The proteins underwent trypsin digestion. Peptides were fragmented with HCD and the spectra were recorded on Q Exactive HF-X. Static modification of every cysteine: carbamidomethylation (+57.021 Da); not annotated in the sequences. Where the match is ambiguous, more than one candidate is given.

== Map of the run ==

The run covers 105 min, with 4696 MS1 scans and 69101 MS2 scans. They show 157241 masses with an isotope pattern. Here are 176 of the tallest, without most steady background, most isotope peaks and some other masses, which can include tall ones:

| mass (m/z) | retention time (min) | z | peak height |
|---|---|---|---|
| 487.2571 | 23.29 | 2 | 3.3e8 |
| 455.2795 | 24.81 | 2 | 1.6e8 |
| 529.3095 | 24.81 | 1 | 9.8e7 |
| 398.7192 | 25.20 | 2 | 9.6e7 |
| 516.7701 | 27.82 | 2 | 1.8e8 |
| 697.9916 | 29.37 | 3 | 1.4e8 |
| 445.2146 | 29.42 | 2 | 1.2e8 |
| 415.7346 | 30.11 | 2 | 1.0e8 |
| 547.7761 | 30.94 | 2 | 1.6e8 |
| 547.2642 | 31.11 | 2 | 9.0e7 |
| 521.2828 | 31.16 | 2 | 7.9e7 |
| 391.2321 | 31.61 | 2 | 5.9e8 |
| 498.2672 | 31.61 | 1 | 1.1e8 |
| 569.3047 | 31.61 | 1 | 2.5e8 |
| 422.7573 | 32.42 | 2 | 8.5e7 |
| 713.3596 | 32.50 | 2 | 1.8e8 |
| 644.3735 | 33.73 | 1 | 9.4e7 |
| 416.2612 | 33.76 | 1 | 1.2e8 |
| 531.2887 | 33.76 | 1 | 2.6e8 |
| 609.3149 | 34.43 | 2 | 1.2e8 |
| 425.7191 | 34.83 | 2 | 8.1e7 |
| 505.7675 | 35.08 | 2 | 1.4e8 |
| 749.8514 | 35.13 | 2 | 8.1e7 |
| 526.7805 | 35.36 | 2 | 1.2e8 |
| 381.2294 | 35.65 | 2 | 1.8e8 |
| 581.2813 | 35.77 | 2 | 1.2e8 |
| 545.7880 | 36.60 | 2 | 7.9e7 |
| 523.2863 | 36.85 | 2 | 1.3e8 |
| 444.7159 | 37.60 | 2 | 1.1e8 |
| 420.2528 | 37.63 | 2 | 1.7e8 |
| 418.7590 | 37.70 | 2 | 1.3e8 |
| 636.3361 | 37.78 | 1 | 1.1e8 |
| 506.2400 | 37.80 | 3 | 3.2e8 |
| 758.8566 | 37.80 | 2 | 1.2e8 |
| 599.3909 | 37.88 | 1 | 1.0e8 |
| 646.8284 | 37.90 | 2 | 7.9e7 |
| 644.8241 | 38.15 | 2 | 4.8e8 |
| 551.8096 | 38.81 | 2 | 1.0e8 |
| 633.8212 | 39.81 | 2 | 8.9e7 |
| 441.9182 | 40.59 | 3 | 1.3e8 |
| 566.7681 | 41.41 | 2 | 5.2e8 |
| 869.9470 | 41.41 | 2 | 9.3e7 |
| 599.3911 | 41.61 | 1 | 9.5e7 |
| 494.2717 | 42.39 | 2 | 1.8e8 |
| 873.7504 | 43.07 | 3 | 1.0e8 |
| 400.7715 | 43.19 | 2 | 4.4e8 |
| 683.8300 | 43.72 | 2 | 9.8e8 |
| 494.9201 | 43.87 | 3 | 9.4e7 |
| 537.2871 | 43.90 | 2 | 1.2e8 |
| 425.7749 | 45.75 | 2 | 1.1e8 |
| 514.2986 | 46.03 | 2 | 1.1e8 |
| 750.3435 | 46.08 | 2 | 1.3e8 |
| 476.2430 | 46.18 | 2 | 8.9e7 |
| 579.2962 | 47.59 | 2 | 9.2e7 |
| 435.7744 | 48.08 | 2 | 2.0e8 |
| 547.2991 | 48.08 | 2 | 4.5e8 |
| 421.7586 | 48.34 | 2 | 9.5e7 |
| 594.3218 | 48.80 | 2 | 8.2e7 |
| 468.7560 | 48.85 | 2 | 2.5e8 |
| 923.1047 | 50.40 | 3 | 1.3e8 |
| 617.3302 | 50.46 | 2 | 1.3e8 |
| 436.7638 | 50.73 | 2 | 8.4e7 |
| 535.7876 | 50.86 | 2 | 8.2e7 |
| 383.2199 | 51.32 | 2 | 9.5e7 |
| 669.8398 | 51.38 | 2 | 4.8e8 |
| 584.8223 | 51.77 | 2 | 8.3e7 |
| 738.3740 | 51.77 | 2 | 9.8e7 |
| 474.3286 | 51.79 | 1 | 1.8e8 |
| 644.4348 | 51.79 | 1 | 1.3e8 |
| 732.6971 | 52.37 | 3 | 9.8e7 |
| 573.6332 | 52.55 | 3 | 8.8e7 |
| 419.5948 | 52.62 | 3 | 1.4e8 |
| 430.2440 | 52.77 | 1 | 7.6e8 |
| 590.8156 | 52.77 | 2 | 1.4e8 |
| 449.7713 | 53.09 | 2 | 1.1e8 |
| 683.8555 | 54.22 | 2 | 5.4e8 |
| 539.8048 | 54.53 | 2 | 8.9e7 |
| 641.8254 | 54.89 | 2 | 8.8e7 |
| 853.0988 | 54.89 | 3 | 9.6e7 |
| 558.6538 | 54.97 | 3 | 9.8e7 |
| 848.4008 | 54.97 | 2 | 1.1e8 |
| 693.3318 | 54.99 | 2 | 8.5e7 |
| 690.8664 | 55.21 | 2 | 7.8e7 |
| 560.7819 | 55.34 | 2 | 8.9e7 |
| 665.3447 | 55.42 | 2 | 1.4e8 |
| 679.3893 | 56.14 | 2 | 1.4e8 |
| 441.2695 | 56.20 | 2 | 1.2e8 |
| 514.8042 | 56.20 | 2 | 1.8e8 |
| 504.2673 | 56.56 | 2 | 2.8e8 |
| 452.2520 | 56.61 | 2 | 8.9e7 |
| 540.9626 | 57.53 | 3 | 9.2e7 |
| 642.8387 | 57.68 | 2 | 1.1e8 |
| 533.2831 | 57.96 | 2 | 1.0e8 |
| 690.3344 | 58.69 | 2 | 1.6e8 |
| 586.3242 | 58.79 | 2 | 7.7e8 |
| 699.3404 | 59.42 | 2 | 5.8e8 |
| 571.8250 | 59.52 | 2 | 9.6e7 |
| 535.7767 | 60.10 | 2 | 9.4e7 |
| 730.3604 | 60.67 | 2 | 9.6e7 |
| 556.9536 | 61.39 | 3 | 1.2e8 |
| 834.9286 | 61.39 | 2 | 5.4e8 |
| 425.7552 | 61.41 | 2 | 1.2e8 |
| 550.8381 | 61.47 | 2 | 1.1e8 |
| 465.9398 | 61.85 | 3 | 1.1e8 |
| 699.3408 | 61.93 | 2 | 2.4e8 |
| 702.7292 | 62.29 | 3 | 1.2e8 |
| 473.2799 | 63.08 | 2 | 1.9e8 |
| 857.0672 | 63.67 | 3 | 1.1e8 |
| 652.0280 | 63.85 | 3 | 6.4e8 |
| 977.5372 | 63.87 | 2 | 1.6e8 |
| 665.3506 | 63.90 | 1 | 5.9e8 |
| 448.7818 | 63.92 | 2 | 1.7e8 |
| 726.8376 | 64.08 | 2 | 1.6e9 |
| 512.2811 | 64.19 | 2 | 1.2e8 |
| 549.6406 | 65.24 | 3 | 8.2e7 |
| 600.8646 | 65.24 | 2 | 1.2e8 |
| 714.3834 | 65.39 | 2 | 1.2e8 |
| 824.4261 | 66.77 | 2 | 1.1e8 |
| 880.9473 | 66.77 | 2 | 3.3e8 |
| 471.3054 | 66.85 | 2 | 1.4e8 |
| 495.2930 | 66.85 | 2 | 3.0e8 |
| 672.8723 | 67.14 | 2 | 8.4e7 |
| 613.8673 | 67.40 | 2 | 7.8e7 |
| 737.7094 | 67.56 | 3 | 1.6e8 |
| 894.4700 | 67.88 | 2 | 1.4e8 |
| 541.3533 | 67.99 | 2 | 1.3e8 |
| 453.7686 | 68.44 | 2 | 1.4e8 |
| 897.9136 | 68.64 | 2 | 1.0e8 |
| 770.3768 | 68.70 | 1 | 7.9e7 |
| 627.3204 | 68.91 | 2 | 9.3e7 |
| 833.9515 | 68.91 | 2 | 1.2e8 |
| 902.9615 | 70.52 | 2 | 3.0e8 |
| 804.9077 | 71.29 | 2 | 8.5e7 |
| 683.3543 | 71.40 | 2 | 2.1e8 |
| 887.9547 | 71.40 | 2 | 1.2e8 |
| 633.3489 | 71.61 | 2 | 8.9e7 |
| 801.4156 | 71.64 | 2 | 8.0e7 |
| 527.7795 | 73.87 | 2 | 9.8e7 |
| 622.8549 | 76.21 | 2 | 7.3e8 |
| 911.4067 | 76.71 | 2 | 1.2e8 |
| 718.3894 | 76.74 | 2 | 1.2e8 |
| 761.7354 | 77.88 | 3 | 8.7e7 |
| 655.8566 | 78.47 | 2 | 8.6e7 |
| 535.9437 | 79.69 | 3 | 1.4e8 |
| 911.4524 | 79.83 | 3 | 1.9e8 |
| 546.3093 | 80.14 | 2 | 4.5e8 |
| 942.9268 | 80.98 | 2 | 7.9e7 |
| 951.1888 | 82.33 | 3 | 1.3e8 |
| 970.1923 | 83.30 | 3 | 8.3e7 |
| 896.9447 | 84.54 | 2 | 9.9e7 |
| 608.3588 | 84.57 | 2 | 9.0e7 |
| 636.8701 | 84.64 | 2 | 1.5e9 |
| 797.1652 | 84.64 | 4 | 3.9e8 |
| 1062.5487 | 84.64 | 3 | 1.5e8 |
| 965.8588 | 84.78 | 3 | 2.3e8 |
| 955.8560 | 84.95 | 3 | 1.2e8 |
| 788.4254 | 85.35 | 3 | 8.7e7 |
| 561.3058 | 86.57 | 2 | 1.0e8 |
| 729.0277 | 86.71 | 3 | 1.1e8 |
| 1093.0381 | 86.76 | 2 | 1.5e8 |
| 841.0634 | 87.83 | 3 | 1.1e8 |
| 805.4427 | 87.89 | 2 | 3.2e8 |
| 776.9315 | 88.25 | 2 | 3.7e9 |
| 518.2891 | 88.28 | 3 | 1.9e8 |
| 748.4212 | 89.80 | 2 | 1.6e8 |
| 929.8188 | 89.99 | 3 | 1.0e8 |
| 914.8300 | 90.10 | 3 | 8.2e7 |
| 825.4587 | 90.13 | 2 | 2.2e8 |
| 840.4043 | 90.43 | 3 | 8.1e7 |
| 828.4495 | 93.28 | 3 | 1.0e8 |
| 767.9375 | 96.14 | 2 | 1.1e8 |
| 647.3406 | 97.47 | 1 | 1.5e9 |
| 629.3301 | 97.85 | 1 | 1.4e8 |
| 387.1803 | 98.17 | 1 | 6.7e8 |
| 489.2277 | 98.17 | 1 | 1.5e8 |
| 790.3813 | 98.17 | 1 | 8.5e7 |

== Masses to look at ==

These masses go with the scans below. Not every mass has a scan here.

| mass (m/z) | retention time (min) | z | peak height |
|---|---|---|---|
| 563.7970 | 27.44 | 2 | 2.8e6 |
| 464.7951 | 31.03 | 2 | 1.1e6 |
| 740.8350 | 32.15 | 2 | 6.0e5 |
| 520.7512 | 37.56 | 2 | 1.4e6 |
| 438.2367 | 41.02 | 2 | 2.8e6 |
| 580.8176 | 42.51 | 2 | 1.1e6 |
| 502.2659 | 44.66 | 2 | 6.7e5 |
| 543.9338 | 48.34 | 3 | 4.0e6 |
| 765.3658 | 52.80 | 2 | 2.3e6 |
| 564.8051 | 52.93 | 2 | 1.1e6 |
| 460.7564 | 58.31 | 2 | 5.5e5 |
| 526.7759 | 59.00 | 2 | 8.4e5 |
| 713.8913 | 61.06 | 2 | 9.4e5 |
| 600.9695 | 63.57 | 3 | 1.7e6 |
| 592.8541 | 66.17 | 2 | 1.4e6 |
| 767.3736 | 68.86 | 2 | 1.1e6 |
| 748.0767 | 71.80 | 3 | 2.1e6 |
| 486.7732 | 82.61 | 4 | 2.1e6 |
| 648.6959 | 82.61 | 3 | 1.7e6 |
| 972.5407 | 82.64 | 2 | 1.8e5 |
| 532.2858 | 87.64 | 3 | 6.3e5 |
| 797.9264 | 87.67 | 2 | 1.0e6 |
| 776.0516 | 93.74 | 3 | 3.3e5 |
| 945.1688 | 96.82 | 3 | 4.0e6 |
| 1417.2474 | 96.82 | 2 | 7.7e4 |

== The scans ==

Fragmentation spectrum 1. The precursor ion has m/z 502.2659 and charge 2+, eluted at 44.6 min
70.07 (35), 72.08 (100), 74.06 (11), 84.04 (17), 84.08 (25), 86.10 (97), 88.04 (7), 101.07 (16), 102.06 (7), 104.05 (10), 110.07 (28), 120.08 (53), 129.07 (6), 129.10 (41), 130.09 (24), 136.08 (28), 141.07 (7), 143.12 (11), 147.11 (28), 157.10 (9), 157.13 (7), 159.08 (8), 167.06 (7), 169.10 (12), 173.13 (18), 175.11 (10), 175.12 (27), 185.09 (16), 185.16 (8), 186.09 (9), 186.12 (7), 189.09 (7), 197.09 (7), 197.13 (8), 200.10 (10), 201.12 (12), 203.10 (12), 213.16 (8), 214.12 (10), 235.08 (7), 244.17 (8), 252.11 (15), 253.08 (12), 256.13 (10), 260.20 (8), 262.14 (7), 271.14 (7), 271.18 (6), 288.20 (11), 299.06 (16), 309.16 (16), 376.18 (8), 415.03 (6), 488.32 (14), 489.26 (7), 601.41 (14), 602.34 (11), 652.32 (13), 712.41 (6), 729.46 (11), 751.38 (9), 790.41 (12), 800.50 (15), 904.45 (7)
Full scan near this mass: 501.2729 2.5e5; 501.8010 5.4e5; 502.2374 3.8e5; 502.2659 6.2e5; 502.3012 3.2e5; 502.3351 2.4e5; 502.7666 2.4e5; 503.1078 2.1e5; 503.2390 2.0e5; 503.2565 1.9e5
Ranking: {"VNGMLLNDK": 0.99}
Identified fragments:
147.11,y1+
262.14,y2+
376.18,y3+
489.26,y4+
602.34,y5+
790.41,y7+
904.45,y8+
214.12,b2+
271.14,b3+
129.10,y1-H2O+
130.09,y1-NH3+
197.09,b2-NH3+
186.12,a2+
72.08,immonium V
84.08,immonium K-NH3
86.10,immonium L/I
88.04,immonium D
104.05,immonium M

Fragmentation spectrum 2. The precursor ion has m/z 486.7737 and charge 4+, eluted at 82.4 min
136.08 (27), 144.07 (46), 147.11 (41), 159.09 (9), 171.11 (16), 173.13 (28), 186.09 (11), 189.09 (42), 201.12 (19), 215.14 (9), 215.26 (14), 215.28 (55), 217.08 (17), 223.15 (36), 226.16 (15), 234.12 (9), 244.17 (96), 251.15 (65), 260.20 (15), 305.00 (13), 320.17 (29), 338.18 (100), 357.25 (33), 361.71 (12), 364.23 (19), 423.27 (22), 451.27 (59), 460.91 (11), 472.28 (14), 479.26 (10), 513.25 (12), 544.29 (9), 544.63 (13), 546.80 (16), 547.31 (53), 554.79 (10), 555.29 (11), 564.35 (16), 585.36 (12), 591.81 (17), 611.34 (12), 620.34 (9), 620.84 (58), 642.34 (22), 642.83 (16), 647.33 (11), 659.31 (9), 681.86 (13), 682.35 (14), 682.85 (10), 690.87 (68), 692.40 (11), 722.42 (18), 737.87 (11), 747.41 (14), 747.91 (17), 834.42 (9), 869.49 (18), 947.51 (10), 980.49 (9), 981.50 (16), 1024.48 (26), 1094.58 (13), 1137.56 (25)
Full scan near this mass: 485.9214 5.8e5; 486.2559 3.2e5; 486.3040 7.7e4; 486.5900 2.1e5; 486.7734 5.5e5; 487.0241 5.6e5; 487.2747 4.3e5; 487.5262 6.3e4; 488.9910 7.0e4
Ranking: {"LSLHLPTGQQFHIDIPK": 0.99}
Identified fragments:
147.11,y1+
244.17,y2+
357.25,y3+
472.28,y4+
585.36,y5+
722.42,y6+
361.71,y6++
869.49,y7+
591.81,y10++
642.34,y11++
690.87,y12++
460.91,y12+++
747.41,y13++
544.29,y14+++
201.12,b2+
451.27,b4+
564.35,b5+
226.16,y2-H2O+
554.79,y9-NH3++
681.86,y12-H2O++
682.35,y12-NH3++
173.13,a2+
423.27,a4+
320.17,int(SLH-H2O)
338.18,int(SLH)
364.23,int(LHL)
479.26,int(HIDI)
513.25,int(FHID)
659.31,int(PTGQQF)
544.63,y14+++ M+1
555.29,y9-NH3++ M+1
747.91,y13++ M+1

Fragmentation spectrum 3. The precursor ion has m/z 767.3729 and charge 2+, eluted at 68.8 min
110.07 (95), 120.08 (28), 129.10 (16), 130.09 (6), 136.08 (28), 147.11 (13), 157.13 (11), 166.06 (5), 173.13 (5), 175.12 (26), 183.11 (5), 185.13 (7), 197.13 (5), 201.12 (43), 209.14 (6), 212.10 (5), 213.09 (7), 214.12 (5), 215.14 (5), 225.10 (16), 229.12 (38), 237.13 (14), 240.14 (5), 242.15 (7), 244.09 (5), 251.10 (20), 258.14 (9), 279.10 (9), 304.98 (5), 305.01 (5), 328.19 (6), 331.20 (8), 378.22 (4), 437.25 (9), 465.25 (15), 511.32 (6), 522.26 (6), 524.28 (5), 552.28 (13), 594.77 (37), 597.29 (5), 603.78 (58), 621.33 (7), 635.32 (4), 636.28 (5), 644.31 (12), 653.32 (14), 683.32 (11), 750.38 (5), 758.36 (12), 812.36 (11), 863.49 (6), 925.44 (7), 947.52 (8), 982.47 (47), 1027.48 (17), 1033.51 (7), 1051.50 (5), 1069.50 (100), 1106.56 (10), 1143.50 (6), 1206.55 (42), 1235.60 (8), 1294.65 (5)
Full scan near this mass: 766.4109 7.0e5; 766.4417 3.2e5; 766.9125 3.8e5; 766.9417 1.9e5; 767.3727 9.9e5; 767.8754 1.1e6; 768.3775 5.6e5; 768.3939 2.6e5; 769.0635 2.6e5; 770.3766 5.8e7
Ranking: {"DIVHSGLEFTMER": 0.99}
Identified fragments:
175.12,y1+
683.32,y5+
812.36,y6+
925.44,y7+
982.47,y8+
1069.50,y9+
1206.55,y10+
603.78,y10++
653.32,y11++
229.12,b2+
328.19,b3+
465.25,b4+
552.28,b5+
594.77,y10-H2O++
644.31,y11-H2O++
201.12,a2+
437.25,a4+
758.36,parent-H2O++
209.14,int(VH-CO)
225.10,int(HS)
237.13,int(VH)
240.14,int(SGL-H2O)
258.14,int(SGL)
110.07,immonium H
120.08,immonium F

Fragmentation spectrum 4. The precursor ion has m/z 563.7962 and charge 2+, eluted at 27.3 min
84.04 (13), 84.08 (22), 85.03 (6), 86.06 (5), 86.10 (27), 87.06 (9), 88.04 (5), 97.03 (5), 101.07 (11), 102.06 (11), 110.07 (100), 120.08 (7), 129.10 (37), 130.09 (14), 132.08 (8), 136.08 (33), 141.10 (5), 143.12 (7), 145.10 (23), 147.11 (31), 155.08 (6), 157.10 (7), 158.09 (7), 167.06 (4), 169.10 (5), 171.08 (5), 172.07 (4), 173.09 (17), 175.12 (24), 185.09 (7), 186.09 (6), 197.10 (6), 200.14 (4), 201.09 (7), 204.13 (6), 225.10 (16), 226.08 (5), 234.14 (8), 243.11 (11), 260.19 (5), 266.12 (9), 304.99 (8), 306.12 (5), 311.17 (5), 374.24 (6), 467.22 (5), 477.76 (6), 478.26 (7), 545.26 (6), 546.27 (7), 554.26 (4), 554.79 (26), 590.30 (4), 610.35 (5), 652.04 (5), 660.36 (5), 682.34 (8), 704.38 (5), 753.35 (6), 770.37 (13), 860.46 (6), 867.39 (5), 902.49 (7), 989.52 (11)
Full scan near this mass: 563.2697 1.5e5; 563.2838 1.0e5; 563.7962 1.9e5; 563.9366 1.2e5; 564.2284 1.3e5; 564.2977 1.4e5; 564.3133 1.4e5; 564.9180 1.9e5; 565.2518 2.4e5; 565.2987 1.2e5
Ranking: {"HSE(+14.02)VSQANLK": 0.90}
Identified fragments:
147.11,y1+
260.19,y2+
374.24,y3+
660.36,y6+
902.49,y8+
989.52,y9+
225.10,b2+
467.22,b4+
554.26,b5+
753.35,b7+
867.39,b8+
129.10,y1-H2O+
130.09,y1-NH3+
197.10,a2+
554.79,parent-H2O++
84.04,immonium Q-NH3
84.08,immonium K-NH3
86.10,immonium L/I
87.06,immonium N
101.07,immonium Q
110.07,immonium H

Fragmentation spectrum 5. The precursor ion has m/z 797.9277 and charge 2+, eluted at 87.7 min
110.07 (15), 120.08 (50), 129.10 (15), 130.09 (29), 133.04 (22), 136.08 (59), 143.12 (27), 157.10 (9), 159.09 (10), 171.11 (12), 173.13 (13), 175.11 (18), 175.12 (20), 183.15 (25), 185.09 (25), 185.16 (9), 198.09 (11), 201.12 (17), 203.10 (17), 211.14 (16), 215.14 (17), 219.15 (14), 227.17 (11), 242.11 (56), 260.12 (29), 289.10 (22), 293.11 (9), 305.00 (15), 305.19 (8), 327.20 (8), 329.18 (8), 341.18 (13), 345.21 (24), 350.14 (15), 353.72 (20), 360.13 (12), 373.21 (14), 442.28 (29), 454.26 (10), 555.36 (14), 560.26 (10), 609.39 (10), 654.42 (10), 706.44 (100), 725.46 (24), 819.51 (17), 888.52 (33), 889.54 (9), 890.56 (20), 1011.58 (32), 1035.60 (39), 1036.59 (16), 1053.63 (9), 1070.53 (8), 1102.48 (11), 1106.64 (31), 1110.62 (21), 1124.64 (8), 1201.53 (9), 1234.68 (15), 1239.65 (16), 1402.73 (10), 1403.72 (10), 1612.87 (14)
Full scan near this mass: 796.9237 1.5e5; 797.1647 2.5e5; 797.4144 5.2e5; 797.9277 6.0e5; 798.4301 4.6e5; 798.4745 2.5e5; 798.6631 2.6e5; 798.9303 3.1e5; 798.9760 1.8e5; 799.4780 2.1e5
Ranking: {"SLCQAFYAVLPAVR": 0.99}
Identified fragments:
175.12,y1+
442.28,y4+
555.36,y5+
654.42,y6+
725.46,y7+
888.52,y8+
1035.60,y9+
1106.64,y10+
1234.68,y11+
201.12,b2+
560.26,b5+
1402.73,b13-H2O+
1403.72,b13-NH3+
173.13,a2+
360.13,int(CQA)
120.08,immonium F
133.04,immonium C(cam)
136.08,immonium Y

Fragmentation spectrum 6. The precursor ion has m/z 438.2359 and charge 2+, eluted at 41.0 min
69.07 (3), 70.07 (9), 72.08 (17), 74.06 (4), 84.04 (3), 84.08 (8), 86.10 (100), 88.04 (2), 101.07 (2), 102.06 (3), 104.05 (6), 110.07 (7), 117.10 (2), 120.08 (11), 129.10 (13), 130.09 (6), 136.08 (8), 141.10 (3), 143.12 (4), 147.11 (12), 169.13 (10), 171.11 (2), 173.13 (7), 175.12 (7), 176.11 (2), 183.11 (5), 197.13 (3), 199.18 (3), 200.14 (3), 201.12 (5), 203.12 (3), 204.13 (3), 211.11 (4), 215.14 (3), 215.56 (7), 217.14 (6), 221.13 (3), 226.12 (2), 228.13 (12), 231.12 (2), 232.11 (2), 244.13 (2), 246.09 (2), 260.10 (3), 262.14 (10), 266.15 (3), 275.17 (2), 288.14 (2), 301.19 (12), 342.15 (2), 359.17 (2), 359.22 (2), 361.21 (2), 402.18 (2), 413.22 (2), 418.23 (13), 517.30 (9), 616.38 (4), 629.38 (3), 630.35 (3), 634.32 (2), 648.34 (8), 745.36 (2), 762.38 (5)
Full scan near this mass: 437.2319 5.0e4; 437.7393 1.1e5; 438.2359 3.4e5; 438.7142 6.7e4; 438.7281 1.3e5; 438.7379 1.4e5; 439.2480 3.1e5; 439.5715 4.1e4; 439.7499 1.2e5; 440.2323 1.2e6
Ranking: {"INMVGVDK": 0.99}
Identified fragments:
147.11,y1+
262.14,y2+
361.21,y3+
418.23,y4+
517.30,y5+
648.34,y6+
762.38,y7+
228.13,b2+
359.17,b3+
129.10,y1-H2O+
130.09,y1-NH3+
244.13,y2-H2O+
745.36,y7-NH3+
211.11,b2-NH3+
342.15,b3-NH3+
200.14,a2+
203.12,int(MV-CO)
231.12,int(MV)
246.09,int(NM)
288.14,int(MVG)
402.18,int(NMVG)
72.08,immonium V
84.08,immonium K-NH3
86.10,immonium L/I
88.04,immonium D
104.05,immonium M

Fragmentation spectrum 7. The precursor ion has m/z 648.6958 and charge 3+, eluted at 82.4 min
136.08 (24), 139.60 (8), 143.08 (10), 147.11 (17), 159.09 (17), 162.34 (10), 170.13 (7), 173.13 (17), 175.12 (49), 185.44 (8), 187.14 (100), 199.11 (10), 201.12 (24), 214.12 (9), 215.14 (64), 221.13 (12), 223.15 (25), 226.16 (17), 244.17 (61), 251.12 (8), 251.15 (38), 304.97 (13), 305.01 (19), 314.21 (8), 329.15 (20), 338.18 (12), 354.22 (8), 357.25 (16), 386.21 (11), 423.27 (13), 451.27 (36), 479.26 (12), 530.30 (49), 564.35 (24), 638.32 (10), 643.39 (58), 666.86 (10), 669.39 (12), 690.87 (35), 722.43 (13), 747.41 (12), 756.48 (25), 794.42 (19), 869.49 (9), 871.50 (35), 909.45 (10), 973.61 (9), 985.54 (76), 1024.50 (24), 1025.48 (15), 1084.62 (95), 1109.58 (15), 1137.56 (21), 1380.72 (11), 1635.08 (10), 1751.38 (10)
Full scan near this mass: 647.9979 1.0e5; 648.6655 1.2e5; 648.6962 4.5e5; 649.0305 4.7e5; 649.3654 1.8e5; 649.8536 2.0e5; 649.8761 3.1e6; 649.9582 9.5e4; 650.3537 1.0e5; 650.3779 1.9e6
The same neutral mass as scan 2, at another charge and at about the same time. Recurring here: scan 2's b5+, y1+, y2+, y3+, y6+, y7+, y12++ and y13++.
Ranking: {"LSLHLPTGQQFHIDIPK": 0.99}
Identified fragments:
147.11,y1+
244.17,y2+
357.25,y3+
722.43,y6+
869.49,y7+
1380.72,y12+
690.87,y12++
747.41,y13++
201.12,b2+
314.21,b3+
451.27,b4+
564.35,b5+
794.42,b14++
226.16,y2-H2O+
643.39,b6-H2O+
173.13,a2+
423.27,a4+
338.18,int(SLH)
479.26,int(HIDI)

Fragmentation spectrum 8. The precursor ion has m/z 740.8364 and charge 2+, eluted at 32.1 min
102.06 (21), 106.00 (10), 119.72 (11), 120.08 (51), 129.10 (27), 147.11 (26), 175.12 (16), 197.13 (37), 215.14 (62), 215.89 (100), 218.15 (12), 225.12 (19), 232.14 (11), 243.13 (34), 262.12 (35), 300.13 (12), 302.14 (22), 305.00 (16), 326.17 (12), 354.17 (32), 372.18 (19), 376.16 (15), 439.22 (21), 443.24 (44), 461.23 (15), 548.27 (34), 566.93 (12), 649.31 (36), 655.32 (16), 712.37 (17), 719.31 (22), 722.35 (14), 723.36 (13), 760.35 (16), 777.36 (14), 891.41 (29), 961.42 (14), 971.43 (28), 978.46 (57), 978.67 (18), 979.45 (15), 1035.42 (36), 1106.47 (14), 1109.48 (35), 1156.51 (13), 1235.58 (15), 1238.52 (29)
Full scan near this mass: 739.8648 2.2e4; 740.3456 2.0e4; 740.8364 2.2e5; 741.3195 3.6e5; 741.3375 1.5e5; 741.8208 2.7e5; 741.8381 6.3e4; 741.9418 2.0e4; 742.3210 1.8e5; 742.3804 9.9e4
Ranking: {"ELEM(+15.99)ANQTSGDAAK": 0.99}
Identified fragments:
147.11,y1+
218.15,y2+
461.23,y5+
548.27,y6+
649.31,y7+
777.36,y8+
891.41,y9+
1109.48,y11+
1238.52,y12+
243.13,b2+
372.18,b3+
129.10,y1-H2O+
760.35,y8-NH3+
225.12,b2-H2O+
354.17,b3-H2O+
102.06,a1+
215.14,a2+

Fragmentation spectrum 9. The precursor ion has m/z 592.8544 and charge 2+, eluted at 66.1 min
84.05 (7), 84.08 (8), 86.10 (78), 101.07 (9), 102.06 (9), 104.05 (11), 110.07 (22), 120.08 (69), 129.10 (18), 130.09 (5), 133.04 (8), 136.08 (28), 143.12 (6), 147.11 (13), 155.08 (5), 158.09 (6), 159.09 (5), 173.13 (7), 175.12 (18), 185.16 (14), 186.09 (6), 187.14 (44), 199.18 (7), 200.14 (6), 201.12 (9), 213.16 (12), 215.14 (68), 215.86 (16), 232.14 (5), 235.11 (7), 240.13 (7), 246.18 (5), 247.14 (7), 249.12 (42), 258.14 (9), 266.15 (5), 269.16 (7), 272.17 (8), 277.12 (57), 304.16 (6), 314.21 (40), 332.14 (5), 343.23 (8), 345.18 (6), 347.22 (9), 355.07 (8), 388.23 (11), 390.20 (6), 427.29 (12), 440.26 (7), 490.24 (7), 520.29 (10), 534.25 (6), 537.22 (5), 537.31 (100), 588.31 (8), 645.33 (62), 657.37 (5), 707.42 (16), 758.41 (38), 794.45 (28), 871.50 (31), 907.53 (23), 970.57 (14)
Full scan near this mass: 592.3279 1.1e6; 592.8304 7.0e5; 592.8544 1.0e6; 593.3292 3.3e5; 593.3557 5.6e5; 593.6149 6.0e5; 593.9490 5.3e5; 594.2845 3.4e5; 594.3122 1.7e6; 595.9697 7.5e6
Ranking: {"TLVLIGAEGVGR": 0.99}
Identified fragments:
175.12,y1+
232.14,y2+
388.23,y4+
588.31,y6+
645.33,y7+
758.41,y8+
871.50,y9+
970.57,y10+
215.14,b2+
314.21,b3+
427.29,b4+
158.09,y1-NH3+
187.14,a2+
84.05,immonium E-H2O
86.10,immonium L/I
102.06,immonium E

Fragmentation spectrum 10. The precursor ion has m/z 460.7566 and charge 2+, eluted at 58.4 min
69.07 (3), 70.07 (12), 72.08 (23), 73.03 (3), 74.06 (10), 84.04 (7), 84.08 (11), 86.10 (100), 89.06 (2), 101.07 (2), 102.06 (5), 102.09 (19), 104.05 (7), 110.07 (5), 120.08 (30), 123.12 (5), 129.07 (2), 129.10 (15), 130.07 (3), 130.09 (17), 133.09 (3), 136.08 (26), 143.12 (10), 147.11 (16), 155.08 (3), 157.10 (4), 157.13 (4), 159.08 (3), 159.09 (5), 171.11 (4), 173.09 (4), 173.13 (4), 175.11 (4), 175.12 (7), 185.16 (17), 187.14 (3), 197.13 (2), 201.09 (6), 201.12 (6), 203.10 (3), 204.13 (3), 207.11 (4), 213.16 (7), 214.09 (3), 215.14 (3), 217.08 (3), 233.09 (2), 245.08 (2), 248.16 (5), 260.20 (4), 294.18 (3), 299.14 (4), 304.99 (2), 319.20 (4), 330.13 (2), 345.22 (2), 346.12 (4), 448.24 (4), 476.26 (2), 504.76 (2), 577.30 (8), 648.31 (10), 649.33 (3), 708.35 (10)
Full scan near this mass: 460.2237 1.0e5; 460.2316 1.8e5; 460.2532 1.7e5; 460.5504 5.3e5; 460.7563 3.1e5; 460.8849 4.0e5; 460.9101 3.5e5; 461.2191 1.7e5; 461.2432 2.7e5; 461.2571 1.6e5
Ranking: {"VLMTMIGR": 0.70}
Identified fragments:
175.12,y1+
345.22,y3+
476.26,y4+
577.30,y5+
708.35,y6+
213.16,b2+
185.16,a2+
72.08,immonium V
74.06,immonium T
86.10,immonium L/I
104.05,immonium M

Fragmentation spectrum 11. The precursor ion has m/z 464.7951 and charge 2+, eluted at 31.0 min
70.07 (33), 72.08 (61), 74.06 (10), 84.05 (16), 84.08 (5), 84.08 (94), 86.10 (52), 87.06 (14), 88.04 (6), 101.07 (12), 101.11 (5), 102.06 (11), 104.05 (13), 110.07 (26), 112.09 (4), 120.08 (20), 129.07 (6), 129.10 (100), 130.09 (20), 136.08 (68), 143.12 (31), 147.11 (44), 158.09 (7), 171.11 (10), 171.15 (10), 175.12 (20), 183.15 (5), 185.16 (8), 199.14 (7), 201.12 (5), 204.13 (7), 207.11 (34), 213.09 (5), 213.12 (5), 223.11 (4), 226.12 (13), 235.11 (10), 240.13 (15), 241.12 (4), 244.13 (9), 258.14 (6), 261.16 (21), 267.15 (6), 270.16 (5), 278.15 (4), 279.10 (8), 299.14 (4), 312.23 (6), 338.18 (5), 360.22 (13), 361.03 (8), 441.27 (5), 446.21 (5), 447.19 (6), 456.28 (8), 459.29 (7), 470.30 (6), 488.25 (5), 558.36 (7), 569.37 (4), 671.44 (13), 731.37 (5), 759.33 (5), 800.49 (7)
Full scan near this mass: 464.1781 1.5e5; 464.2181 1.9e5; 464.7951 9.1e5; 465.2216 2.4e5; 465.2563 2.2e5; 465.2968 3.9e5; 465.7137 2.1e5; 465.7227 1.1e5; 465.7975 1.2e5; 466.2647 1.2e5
Ranking: {"KQ(+0.98)LVVVNK": 0.99}
Identified fragments:
147.11,y1+
261.16,y2+
360.22,y3+
459.29,y4+
558.36,y5+
671.44,y6+
800.49,y7+
258.14,b2+
470.30,b4+
129.10,y1-H2O+
130.09,y1-NH3+
244.13,y2-NH3+
240.13,b2-H2O+
241.12,b2-NH3+
101.11,a1+
456.28,parent-NH3++
312.23,int(LVV)
441.27,int(Q(+0.98)LVV)
72.08,immonium V
84.08,immonium K-NH3
86.10,immonium L/I
87.06,immonium N

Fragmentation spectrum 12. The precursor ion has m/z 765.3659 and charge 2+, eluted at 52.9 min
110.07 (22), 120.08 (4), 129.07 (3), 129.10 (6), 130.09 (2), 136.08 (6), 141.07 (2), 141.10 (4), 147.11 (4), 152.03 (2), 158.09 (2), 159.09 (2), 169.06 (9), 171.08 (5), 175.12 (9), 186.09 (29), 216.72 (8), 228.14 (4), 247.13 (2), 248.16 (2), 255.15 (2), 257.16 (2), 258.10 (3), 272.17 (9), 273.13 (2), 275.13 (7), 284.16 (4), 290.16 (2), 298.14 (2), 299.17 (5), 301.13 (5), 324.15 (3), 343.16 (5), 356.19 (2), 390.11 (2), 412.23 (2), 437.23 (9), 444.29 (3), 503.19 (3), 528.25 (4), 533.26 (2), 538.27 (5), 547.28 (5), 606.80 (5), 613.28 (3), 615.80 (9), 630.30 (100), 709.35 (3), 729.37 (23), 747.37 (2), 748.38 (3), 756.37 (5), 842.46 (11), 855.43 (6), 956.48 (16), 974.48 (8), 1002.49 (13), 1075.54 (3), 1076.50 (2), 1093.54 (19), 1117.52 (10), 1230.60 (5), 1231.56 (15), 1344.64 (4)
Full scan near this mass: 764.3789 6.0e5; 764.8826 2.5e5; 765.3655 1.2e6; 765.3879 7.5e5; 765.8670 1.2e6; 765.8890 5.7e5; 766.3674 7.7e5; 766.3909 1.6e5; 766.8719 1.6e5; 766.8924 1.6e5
Ranking: {"GQLNDCIVPCTPR": 0.99}
Identified fragments:
175.12,y1+
272.17,y2+
533.26,y4+
630.30,y5+
729.37,y6+
842.46,y7+
1002.49,y8+
1117.52,y9+
1231.56,y10+
1344.64,y11+
186.09,b2+
299.17,b3+
528.25,b5+
255.15,y2-NH3+
356.19,y3-NH3+
613.28,y5-NH3+
169.06,b2-NH3+
158.09,a2+
228.14,int(LN)
343.16,int(LND)
390.11,int(NDC)
503.19,int(LNDC)

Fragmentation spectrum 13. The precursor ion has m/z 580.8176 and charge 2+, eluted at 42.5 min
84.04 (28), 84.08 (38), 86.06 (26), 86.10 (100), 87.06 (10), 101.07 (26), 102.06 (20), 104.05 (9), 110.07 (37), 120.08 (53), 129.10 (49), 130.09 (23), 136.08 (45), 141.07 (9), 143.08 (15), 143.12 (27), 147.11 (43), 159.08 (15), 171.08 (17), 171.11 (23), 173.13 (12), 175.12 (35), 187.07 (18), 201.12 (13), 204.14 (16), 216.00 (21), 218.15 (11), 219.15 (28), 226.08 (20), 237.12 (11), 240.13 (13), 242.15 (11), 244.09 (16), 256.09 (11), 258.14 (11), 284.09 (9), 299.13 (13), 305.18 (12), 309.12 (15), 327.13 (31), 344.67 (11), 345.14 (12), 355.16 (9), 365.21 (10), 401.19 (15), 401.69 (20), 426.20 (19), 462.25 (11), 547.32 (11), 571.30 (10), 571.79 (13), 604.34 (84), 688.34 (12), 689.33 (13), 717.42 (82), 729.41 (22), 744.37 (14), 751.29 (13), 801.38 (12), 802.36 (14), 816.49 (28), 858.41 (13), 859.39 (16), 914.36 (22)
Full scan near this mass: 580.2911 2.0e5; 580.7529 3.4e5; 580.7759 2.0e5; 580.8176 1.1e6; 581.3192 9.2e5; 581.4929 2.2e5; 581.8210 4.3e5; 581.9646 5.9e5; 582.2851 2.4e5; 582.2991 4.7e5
Ranking: {"ADGTVIGTATVR": 0.99}
Identified fragments:
175.12,y1+
547.32,y5+
604.34,y6+
717.42,y7+
816.49,y8+
187.07,b2+
244.09,b3+
345.14,b4+
226.08,b3-H2O+
327.13,b4-H2O+
426.20,b5-H2O+
159.08,a2+
240.13,int(GTV-H2O)
258.14,int(GTV)
86.10,immonium L/I

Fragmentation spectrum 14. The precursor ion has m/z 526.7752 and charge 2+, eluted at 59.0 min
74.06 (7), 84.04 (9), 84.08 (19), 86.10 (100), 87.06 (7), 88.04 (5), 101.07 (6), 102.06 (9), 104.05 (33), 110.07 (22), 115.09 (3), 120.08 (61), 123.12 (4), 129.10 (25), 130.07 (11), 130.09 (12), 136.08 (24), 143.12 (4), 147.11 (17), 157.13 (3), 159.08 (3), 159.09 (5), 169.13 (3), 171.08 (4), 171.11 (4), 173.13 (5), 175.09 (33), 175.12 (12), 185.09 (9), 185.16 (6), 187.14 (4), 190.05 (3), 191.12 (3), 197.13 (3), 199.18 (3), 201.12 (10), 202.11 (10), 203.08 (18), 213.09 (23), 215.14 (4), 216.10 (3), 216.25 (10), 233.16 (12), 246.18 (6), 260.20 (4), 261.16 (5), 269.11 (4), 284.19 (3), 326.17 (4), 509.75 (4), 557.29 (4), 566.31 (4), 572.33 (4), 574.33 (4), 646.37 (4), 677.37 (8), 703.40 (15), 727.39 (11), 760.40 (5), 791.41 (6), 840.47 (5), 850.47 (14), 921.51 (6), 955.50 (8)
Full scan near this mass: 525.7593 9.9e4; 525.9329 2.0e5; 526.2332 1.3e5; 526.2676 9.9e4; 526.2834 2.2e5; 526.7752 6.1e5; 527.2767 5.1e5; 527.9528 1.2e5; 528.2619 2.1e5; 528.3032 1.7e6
Ranking: {"MAFGGTLEVK": 0.85}
Identified fragments:
147.11,y1+
246.18,y2+
646.37,y6+
703.40,y7+
850.47,y8+
921.51,y9+
203.08,b2+
129.10,y1-H2O+
130.09,y1-NH3+
572.33,y5-NH3+
175.09,a2+
159.08,int(GT)
187.14,int(TL-CO)
197.13,int(TL-H2O)
215.14,int(TL)
216.10,int(GGT)
74.06,immonium T
84.04,immonium E-H2O
84.08,immonium K-NH3
86.10,immonium L/I
102.06,immonium E
104.05,immonium M
120.08,immonium F

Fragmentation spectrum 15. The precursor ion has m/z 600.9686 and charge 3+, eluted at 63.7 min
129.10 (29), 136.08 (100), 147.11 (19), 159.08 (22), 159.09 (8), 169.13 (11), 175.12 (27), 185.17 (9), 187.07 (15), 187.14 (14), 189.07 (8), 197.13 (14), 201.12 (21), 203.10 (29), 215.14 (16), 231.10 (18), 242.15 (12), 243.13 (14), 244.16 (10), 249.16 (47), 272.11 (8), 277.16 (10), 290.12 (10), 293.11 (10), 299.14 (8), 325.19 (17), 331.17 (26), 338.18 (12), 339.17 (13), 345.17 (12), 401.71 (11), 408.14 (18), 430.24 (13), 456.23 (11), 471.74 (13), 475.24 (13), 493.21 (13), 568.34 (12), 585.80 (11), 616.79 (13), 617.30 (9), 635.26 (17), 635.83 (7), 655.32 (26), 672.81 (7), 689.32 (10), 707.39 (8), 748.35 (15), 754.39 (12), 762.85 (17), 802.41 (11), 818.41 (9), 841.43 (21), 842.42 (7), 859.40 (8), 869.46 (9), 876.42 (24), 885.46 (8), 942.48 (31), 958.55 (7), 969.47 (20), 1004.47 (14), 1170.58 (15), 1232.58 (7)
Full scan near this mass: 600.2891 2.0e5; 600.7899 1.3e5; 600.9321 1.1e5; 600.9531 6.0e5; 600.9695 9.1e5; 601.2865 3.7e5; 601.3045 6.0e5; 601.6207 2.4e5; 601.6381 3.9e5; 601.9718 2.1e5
Ranking: {"MGTLEVDITSVAQHGSR": 0.99}
Identified fragments:
175.12,y1+
456.23,y4+
655.32,y6+
754.39,y7+
841.43,y8+
942.48,y9+
471.74,y9++
1170.58,y11+
585.80,y11++
189.07,b2+
290.12,b3+
272.11,b3-H2O+

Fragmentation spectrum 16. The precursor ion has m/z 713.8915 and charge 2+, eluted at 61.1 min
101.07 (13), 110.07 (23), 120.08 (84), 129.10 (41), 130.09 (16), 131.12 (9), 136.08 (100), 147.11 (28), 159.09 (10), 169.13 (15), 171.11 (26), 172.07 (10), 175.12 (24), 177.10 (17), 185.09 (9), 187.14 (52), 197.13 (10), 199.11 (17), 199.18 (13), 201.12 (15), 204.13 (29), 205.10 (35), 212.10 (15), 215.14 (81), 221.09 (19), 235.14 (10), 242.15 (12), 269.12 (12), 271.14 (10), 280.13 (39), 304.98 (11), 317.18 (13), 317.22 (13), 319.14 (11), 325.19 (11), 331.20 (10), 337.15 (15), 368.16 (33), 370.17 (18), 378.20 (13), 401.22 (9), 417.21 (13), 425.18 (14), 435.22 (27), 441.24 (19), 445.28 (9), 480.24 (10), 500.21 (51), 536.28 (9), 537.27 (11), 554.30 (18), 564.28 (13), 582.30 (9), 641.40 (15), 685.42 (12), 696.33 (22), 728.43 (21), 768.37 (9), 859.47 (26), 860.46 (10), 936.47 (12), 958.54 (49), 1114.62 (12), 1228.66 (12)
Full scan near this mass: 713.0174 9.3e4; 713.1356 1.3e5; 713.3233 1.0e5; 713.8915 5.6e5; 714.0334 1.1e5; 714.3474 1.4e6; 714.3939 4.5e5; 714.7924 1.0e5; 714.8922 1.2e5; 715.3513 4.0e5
Ranking: {"TPNGVVM(+15.99)APVQLGK": 0.99}
Identified fragments:
147.11,y1+
204.13,y2+
317.22,y3+
445.28,y4+
641.40,y6+
859.47,y8+
958.54,y9+
1114.62,y11+
1228.66,y12+
199.11,b2+
370.17,b4+
129.10,y1-H2O+
130.09,y1-NH3+
768.37,b8-H2O+
171.11,a2+
269.12,int(PNG)
271.14,int(NGV)
325.19,int(PVQ)
101.07,immonium Q

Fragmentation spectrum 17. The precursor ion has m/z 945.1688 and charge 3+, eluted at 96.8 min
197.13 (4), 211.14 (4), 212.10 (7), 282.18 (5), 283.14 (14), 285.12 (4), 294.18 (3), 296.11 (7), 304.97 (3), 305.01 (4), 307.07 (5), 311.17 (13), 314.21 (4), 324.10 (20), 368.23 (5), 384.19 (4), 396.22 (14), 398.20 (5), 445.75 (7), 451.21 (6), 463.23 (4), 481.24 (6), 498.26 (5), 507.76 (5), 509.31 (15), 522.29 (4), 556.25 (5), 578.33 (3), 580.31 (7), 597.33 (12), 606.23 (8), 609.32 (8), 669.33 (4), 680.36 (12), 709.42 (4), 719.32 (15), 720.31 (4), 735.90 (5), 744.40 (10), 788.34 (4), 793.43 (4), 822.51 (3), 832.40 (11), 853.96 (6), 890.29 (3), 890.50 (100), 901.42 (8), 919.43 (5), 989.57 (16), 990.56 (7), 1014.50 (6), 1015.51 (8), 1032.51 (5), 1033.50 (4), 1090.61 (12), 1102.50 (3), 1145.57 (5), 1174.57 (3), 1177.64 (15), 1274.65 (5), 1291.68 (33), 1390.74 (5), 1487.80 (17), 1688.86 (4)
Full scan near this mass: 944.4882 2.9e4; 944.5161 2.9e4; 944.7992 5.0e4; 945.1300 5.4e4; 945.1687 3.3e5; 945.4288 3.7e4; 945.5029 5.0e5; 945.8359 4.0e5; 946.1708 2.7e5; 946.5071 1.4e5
Ranking: {"YCPNAIISIISNPVNSTVPIASEVFK": 0.99}
Identified fragments:
294.18,y2+
197.13,y3++
522.29,y4+
609.32,y5+
680.36,y6+
793.43,y7+
890.50,y8+
445.75,y8++
989.57,y9+
1090.61,y10+
1177.64,y11+
1291.68,y12+
1390.74,y13+
1487.80,y14+
744.40,y14++
1688.86,y16+
324.10,b2+
606.23,b5+
719.32,b6+
832.40,b7+
919.43,b8+
1032.51,b9+
1274.65,y12-NH3+
735.90,y14-NH3++
901.42,b8-H2O+
1014.50,b9-H2O+
296.11,a2+
211.14,int(PI)
212.10,int(PN)
282.18,int(PIA)
283.14,int(PNA)
311.17,int(NPV)
314.21,int(IIS)
396.22,int(PNAI)
398.20,int(SNPV)
498.26,int(PIASE)
509.31,int(PNAII)

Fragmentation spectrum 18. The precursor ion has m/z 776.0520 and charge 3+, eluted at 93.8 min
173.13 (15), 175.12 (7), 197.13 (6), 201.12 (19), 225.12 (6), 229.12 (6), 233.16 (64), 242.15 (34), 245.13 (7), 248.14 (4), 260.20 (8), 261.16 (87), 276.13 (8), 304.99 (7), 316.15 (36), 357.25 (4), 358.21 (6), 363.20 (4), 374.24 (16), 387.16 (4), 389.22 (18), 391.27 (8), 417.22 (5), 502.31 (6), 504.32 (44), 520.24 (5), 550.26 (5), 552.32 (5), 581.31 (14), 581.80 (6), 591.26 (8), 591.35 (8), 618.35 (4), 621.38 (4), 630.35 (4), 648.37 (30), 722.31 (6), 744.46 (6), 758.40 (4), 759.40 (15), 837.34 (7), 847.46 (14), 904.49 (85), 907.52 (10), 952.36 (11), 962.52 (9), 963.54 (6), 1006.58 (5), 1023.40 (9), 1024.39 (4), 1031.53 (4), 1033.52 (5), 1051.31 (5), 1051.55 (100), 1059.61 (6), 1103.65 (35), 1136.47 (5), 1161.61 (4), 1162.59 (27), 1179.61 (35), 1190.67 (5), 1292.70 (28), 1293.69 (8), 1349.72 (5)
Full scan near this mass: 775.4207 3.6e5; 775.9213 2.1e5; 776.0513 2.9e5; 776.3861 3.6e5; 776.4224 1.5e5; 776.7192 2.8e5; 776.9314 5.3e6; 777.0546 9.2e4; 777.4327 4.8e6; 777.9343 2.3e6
Ranking: {"LGIPDSHIILMLADDMACNAR": 0.90}
Identified fragments:
175.12,y1+
520.24,y4+
591.26,y5+
722.31,y6+
837.34,y7+
952.36,y8+
1023.40,y9+
1136.47,y10+
1059.61,b10+
1190.67,b11+

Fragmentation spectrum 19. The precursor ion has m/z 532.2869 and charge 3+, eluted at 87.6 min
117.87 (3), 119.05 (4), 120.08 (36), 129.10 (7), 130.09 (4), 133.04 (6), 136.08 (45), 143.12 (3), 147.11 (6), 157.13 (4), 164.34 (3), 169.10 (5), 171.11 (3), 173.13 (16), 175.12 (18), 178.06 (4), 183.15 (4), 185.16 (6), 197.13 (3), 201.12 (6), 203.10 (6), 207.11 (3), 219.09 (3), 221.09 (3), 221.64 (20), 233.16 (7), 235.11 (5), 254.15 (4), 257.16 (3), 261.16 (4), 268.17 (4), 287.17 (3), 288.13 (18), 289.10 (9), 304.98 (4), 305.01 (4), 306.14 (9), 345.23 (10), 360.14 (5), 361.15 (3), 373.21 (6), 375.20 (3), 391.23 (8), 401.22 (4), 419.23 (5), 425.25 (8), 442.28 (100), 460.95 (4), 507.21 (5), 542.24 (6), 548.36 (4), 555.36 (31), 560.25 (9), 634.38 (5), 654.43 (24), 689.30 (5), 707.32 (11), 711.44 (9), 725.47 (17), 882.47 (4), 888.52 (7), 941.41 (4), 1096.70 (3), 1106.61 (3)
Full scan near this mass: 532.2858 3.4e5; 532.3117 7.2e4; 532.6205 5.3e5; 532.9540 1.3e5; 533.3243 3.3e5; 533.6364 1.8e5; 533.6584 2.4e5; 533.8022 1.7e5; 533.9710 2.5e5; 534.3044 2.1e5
Same neutral mass as scan 5, at another charge and at about the same time. Shared peaks include scan 5's b2+, b5+, y1+, y4+, y5+, y6+, y7+ and y8+.
Ranking: {"SLCQAFYAVLPAVR": 0.99}
Identified fragments:
175.12,y1+
345.23,y3+
442.28,y4+
221.64,y4++
555.36,y5+
654.43,y6+
725.47,y7+
888.52,y8+
201.12,b2+
361.15,b3+
560.25,b5+
707.32,b6+
941.41,b8+
257.16,y2-NH3+
425.25,y4-NH3+
542.24,b5-H2O+
689.30,b6-H2O+
173.13,a2+
143.12,int(AV-CO)
169.10,int(PA)
171.11,int(AV)
207.11,int(YA-CO)
235.11,int(YA)
268.17,int(PAV)
289.10,int(CQ)
360.14,int(CQA)
507.21,int(CQAF)
120.08,immonium F
133.04,immonium C(cam)
136.08,immonium Y

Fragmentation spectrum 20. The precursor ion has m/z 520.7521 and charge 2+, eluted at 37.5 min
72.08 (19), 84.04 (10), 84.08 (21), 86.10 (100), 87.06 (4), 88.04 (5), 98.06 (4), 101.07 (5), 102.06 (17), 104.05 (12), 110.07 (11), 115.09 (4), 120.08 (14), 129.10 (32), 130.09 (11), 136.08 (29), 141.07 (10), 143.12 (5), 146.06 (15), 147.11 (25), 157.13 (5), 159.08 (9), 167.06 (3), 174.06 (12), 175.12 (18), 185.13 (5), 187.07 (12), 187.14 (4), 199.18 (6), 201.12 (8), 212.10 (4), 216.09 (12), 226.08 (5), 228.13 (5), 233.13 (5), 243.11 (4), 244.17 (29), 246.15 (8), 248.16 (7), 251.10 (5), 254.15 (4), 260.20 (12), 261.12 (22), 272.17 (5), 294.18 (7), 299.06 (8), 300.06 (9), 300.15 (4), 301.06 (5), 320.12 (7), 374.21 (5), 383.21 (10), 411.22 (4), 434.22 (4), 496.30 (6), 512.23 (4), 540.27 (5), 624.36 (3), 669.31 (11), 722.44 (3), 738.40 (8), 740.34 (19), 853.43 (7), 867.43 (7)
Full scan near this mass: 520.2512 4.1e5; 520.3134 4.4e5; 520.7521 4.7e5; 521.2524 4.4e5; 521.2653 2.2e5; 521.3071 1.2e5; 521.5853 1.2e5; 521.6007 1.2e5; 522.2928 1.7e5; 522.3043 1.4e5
Ranking: {"(+42.01)-MENQLHAR": 0.98}
Identified fragments:
175.12,y1+
246.15,y2+
383.21,y3+
496.30,y4+
624.36,y5+
738.40,y6+
867.43,y7+
434.22,y7++
174.06,b1+
146.06,a1+
512.23,parent-NH3++
84.04,immonium E-H2O
86.10,immonium L/I
87.06,immonium N
101.07,immonium Q
102.06,immonium E
104.05,immonium M
110.07,immonium H
Likely also present: ADLAEEYTK, charge 2, m/z 520.25; its peaks: y1+ 147.11, b2+ 187.07, y2+ 248.16, b3+ 300.15, y3+ 411.22, y4+ 540.27, y5+ 669.31, y6+ 740.34, y7+ 853.43

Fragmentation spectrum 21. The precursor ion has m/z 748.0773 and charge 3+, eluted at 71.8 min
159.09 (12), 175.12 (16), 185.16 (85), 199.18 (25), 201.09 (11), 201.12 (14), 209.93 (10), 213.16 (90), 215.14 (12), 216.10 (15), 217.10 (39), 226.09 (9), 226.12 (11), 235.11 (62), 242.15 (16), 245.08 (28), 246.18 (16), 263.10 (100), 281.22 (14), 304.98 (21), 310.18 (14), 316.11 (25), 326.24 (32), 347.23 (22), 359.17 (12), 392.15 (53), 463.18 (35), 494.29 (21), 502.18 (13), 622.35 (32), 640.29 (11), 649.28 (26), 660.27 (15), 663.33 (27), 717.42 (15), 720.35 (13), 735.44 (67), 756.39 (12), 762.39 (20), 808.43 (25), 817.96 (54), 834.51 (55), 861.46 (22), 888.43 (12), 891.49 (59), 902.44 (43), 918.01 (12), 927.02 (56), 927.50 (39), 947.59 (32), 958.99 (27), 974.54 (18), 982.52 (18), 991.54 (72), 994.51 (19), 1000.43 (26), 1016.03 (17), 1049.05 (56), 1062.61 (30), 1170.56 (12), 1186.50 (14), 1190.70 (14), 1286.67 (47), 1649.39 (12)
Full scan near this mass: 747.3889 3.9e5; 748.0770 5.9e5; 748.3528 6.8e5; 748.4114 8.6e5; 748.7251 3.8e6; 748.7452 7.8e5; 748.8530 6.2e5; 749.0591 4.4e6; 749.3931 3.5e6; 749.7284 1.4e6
Ranking: {"IVILGMSQNPSQIVVTDKDGK": 0.90}
Identified fragments:
663.33,y6+
762.39,y7+
861.46,y8+
974.54,y9+
1286.67,y12+
808.43,y15++
902.44,y17++
958.99,y18++
213.16,b2+
326.24,b3+
756.39,y14-NH3++
185.16,a2+

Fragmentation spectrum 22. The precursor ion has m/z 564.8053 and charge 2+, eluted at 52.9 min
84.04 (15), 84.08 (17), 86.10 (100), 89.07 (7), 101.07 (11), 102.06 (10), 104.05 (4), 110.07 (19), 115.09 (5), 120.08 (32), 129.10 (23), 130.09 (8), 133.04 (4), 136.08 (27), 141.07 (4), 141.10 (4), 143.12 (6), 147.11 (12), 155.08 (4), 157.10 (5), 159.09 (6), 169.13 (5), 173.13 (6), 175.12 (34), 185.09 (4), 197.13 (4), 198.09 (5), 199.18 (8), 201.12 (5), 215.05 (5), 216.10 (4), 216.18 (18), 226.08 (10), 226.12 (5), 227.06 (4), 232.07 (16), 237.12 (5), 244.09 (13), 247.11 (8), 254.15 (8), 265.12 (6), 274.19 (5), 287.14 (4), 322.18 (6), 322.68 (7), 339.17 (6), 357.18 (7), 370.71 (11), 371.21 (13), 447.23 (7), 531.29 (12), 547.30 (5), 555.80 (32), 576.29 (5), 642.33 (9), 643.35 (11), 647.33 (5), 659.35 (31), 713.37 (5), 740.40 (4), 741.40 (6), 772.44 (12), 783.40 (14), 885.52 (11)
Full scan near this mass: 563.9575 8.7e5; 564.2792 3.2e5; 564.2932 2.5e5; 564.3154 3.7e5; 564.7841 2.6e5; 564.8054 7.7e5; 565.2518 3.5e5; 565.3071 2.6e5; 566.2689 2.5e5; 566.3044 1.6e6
Ranking: {"QDLIQNIER": 0.99}
Identified fragments:
175.12,y1+
531.29,y4+
659.35,y5+
772.44,y6+
885.52,y7+
244.09,b2+
357.18,b3+
287.14,y2-NH3+
642.33,y5-NH3+
226.08,b2-H2O+
227.06,b2-NH3+
339.17,b3-H2O+
101.07,a1+
216.10,a2+
555.80,parent-H2O++
84.04,immonium E-H2O
86.10,immonium L/I
102.06,immonium E

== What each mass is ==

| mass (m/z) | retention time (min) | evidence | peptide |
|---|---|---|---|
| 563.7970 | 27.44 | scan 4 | HSE(+14.02)VSQANLK |
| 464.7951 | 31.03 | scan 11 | KQ(+0.98)LVVVNK |
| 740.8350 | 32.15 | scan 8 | ELEM(+15.99)ANQTSGDAAK |
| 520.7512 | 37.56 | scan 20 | (+42.01)-MENQLHAR |
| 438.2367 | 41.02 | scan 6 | INMVGVDK |
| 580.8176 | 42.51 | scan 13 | ADGTVIGTATVR |
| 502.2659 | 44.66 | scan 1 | VNGMLLNDK |
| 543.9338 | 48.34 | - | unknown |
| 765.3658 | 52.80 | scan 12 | GQLNDCIVPCTPR |
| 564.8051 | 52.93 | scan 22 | QDLIQNIER |
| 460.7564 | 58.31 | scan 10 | VLMTMIGR (uncertain) |
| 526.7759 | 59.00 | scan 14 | MAFGGTLEVK |
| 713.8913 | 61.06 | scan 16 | TPNGVVM(+15.99)APVQLGK |
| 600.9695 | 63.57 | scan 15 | MGTLEVDITSVAQHGSR |
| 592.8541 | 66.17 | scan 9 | TLVLIGAEGVGR |
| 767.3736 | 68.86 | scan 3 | DIVHSGLEFTMER |
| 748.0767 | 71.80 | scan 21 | IVILGMSQNPSQIVVTDKDGK |
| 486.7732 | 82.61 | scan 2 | LSLHLPTGQQFHIDIPK |
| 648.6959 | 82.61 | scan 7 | LSLHLPTGQQFHIDIPK |
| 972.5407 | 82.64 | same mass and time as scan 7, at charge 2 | LSLHLPTGQQFHIDIPK |
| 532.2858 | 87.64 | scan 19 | SLCQAFYAVLPAVR |
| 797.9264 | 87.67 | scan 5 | SLCQAFYAVLPAVR |
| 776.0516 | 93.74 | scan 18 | LGIPDSHIILMLADDMACNAR |
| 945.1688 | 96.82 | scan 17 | YCPNAIISIISNPVNSTVPIASEVFK |
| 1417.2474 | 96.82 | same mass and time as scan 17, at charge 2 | YCPNAIISIISNPVNSTVPIASEVFK |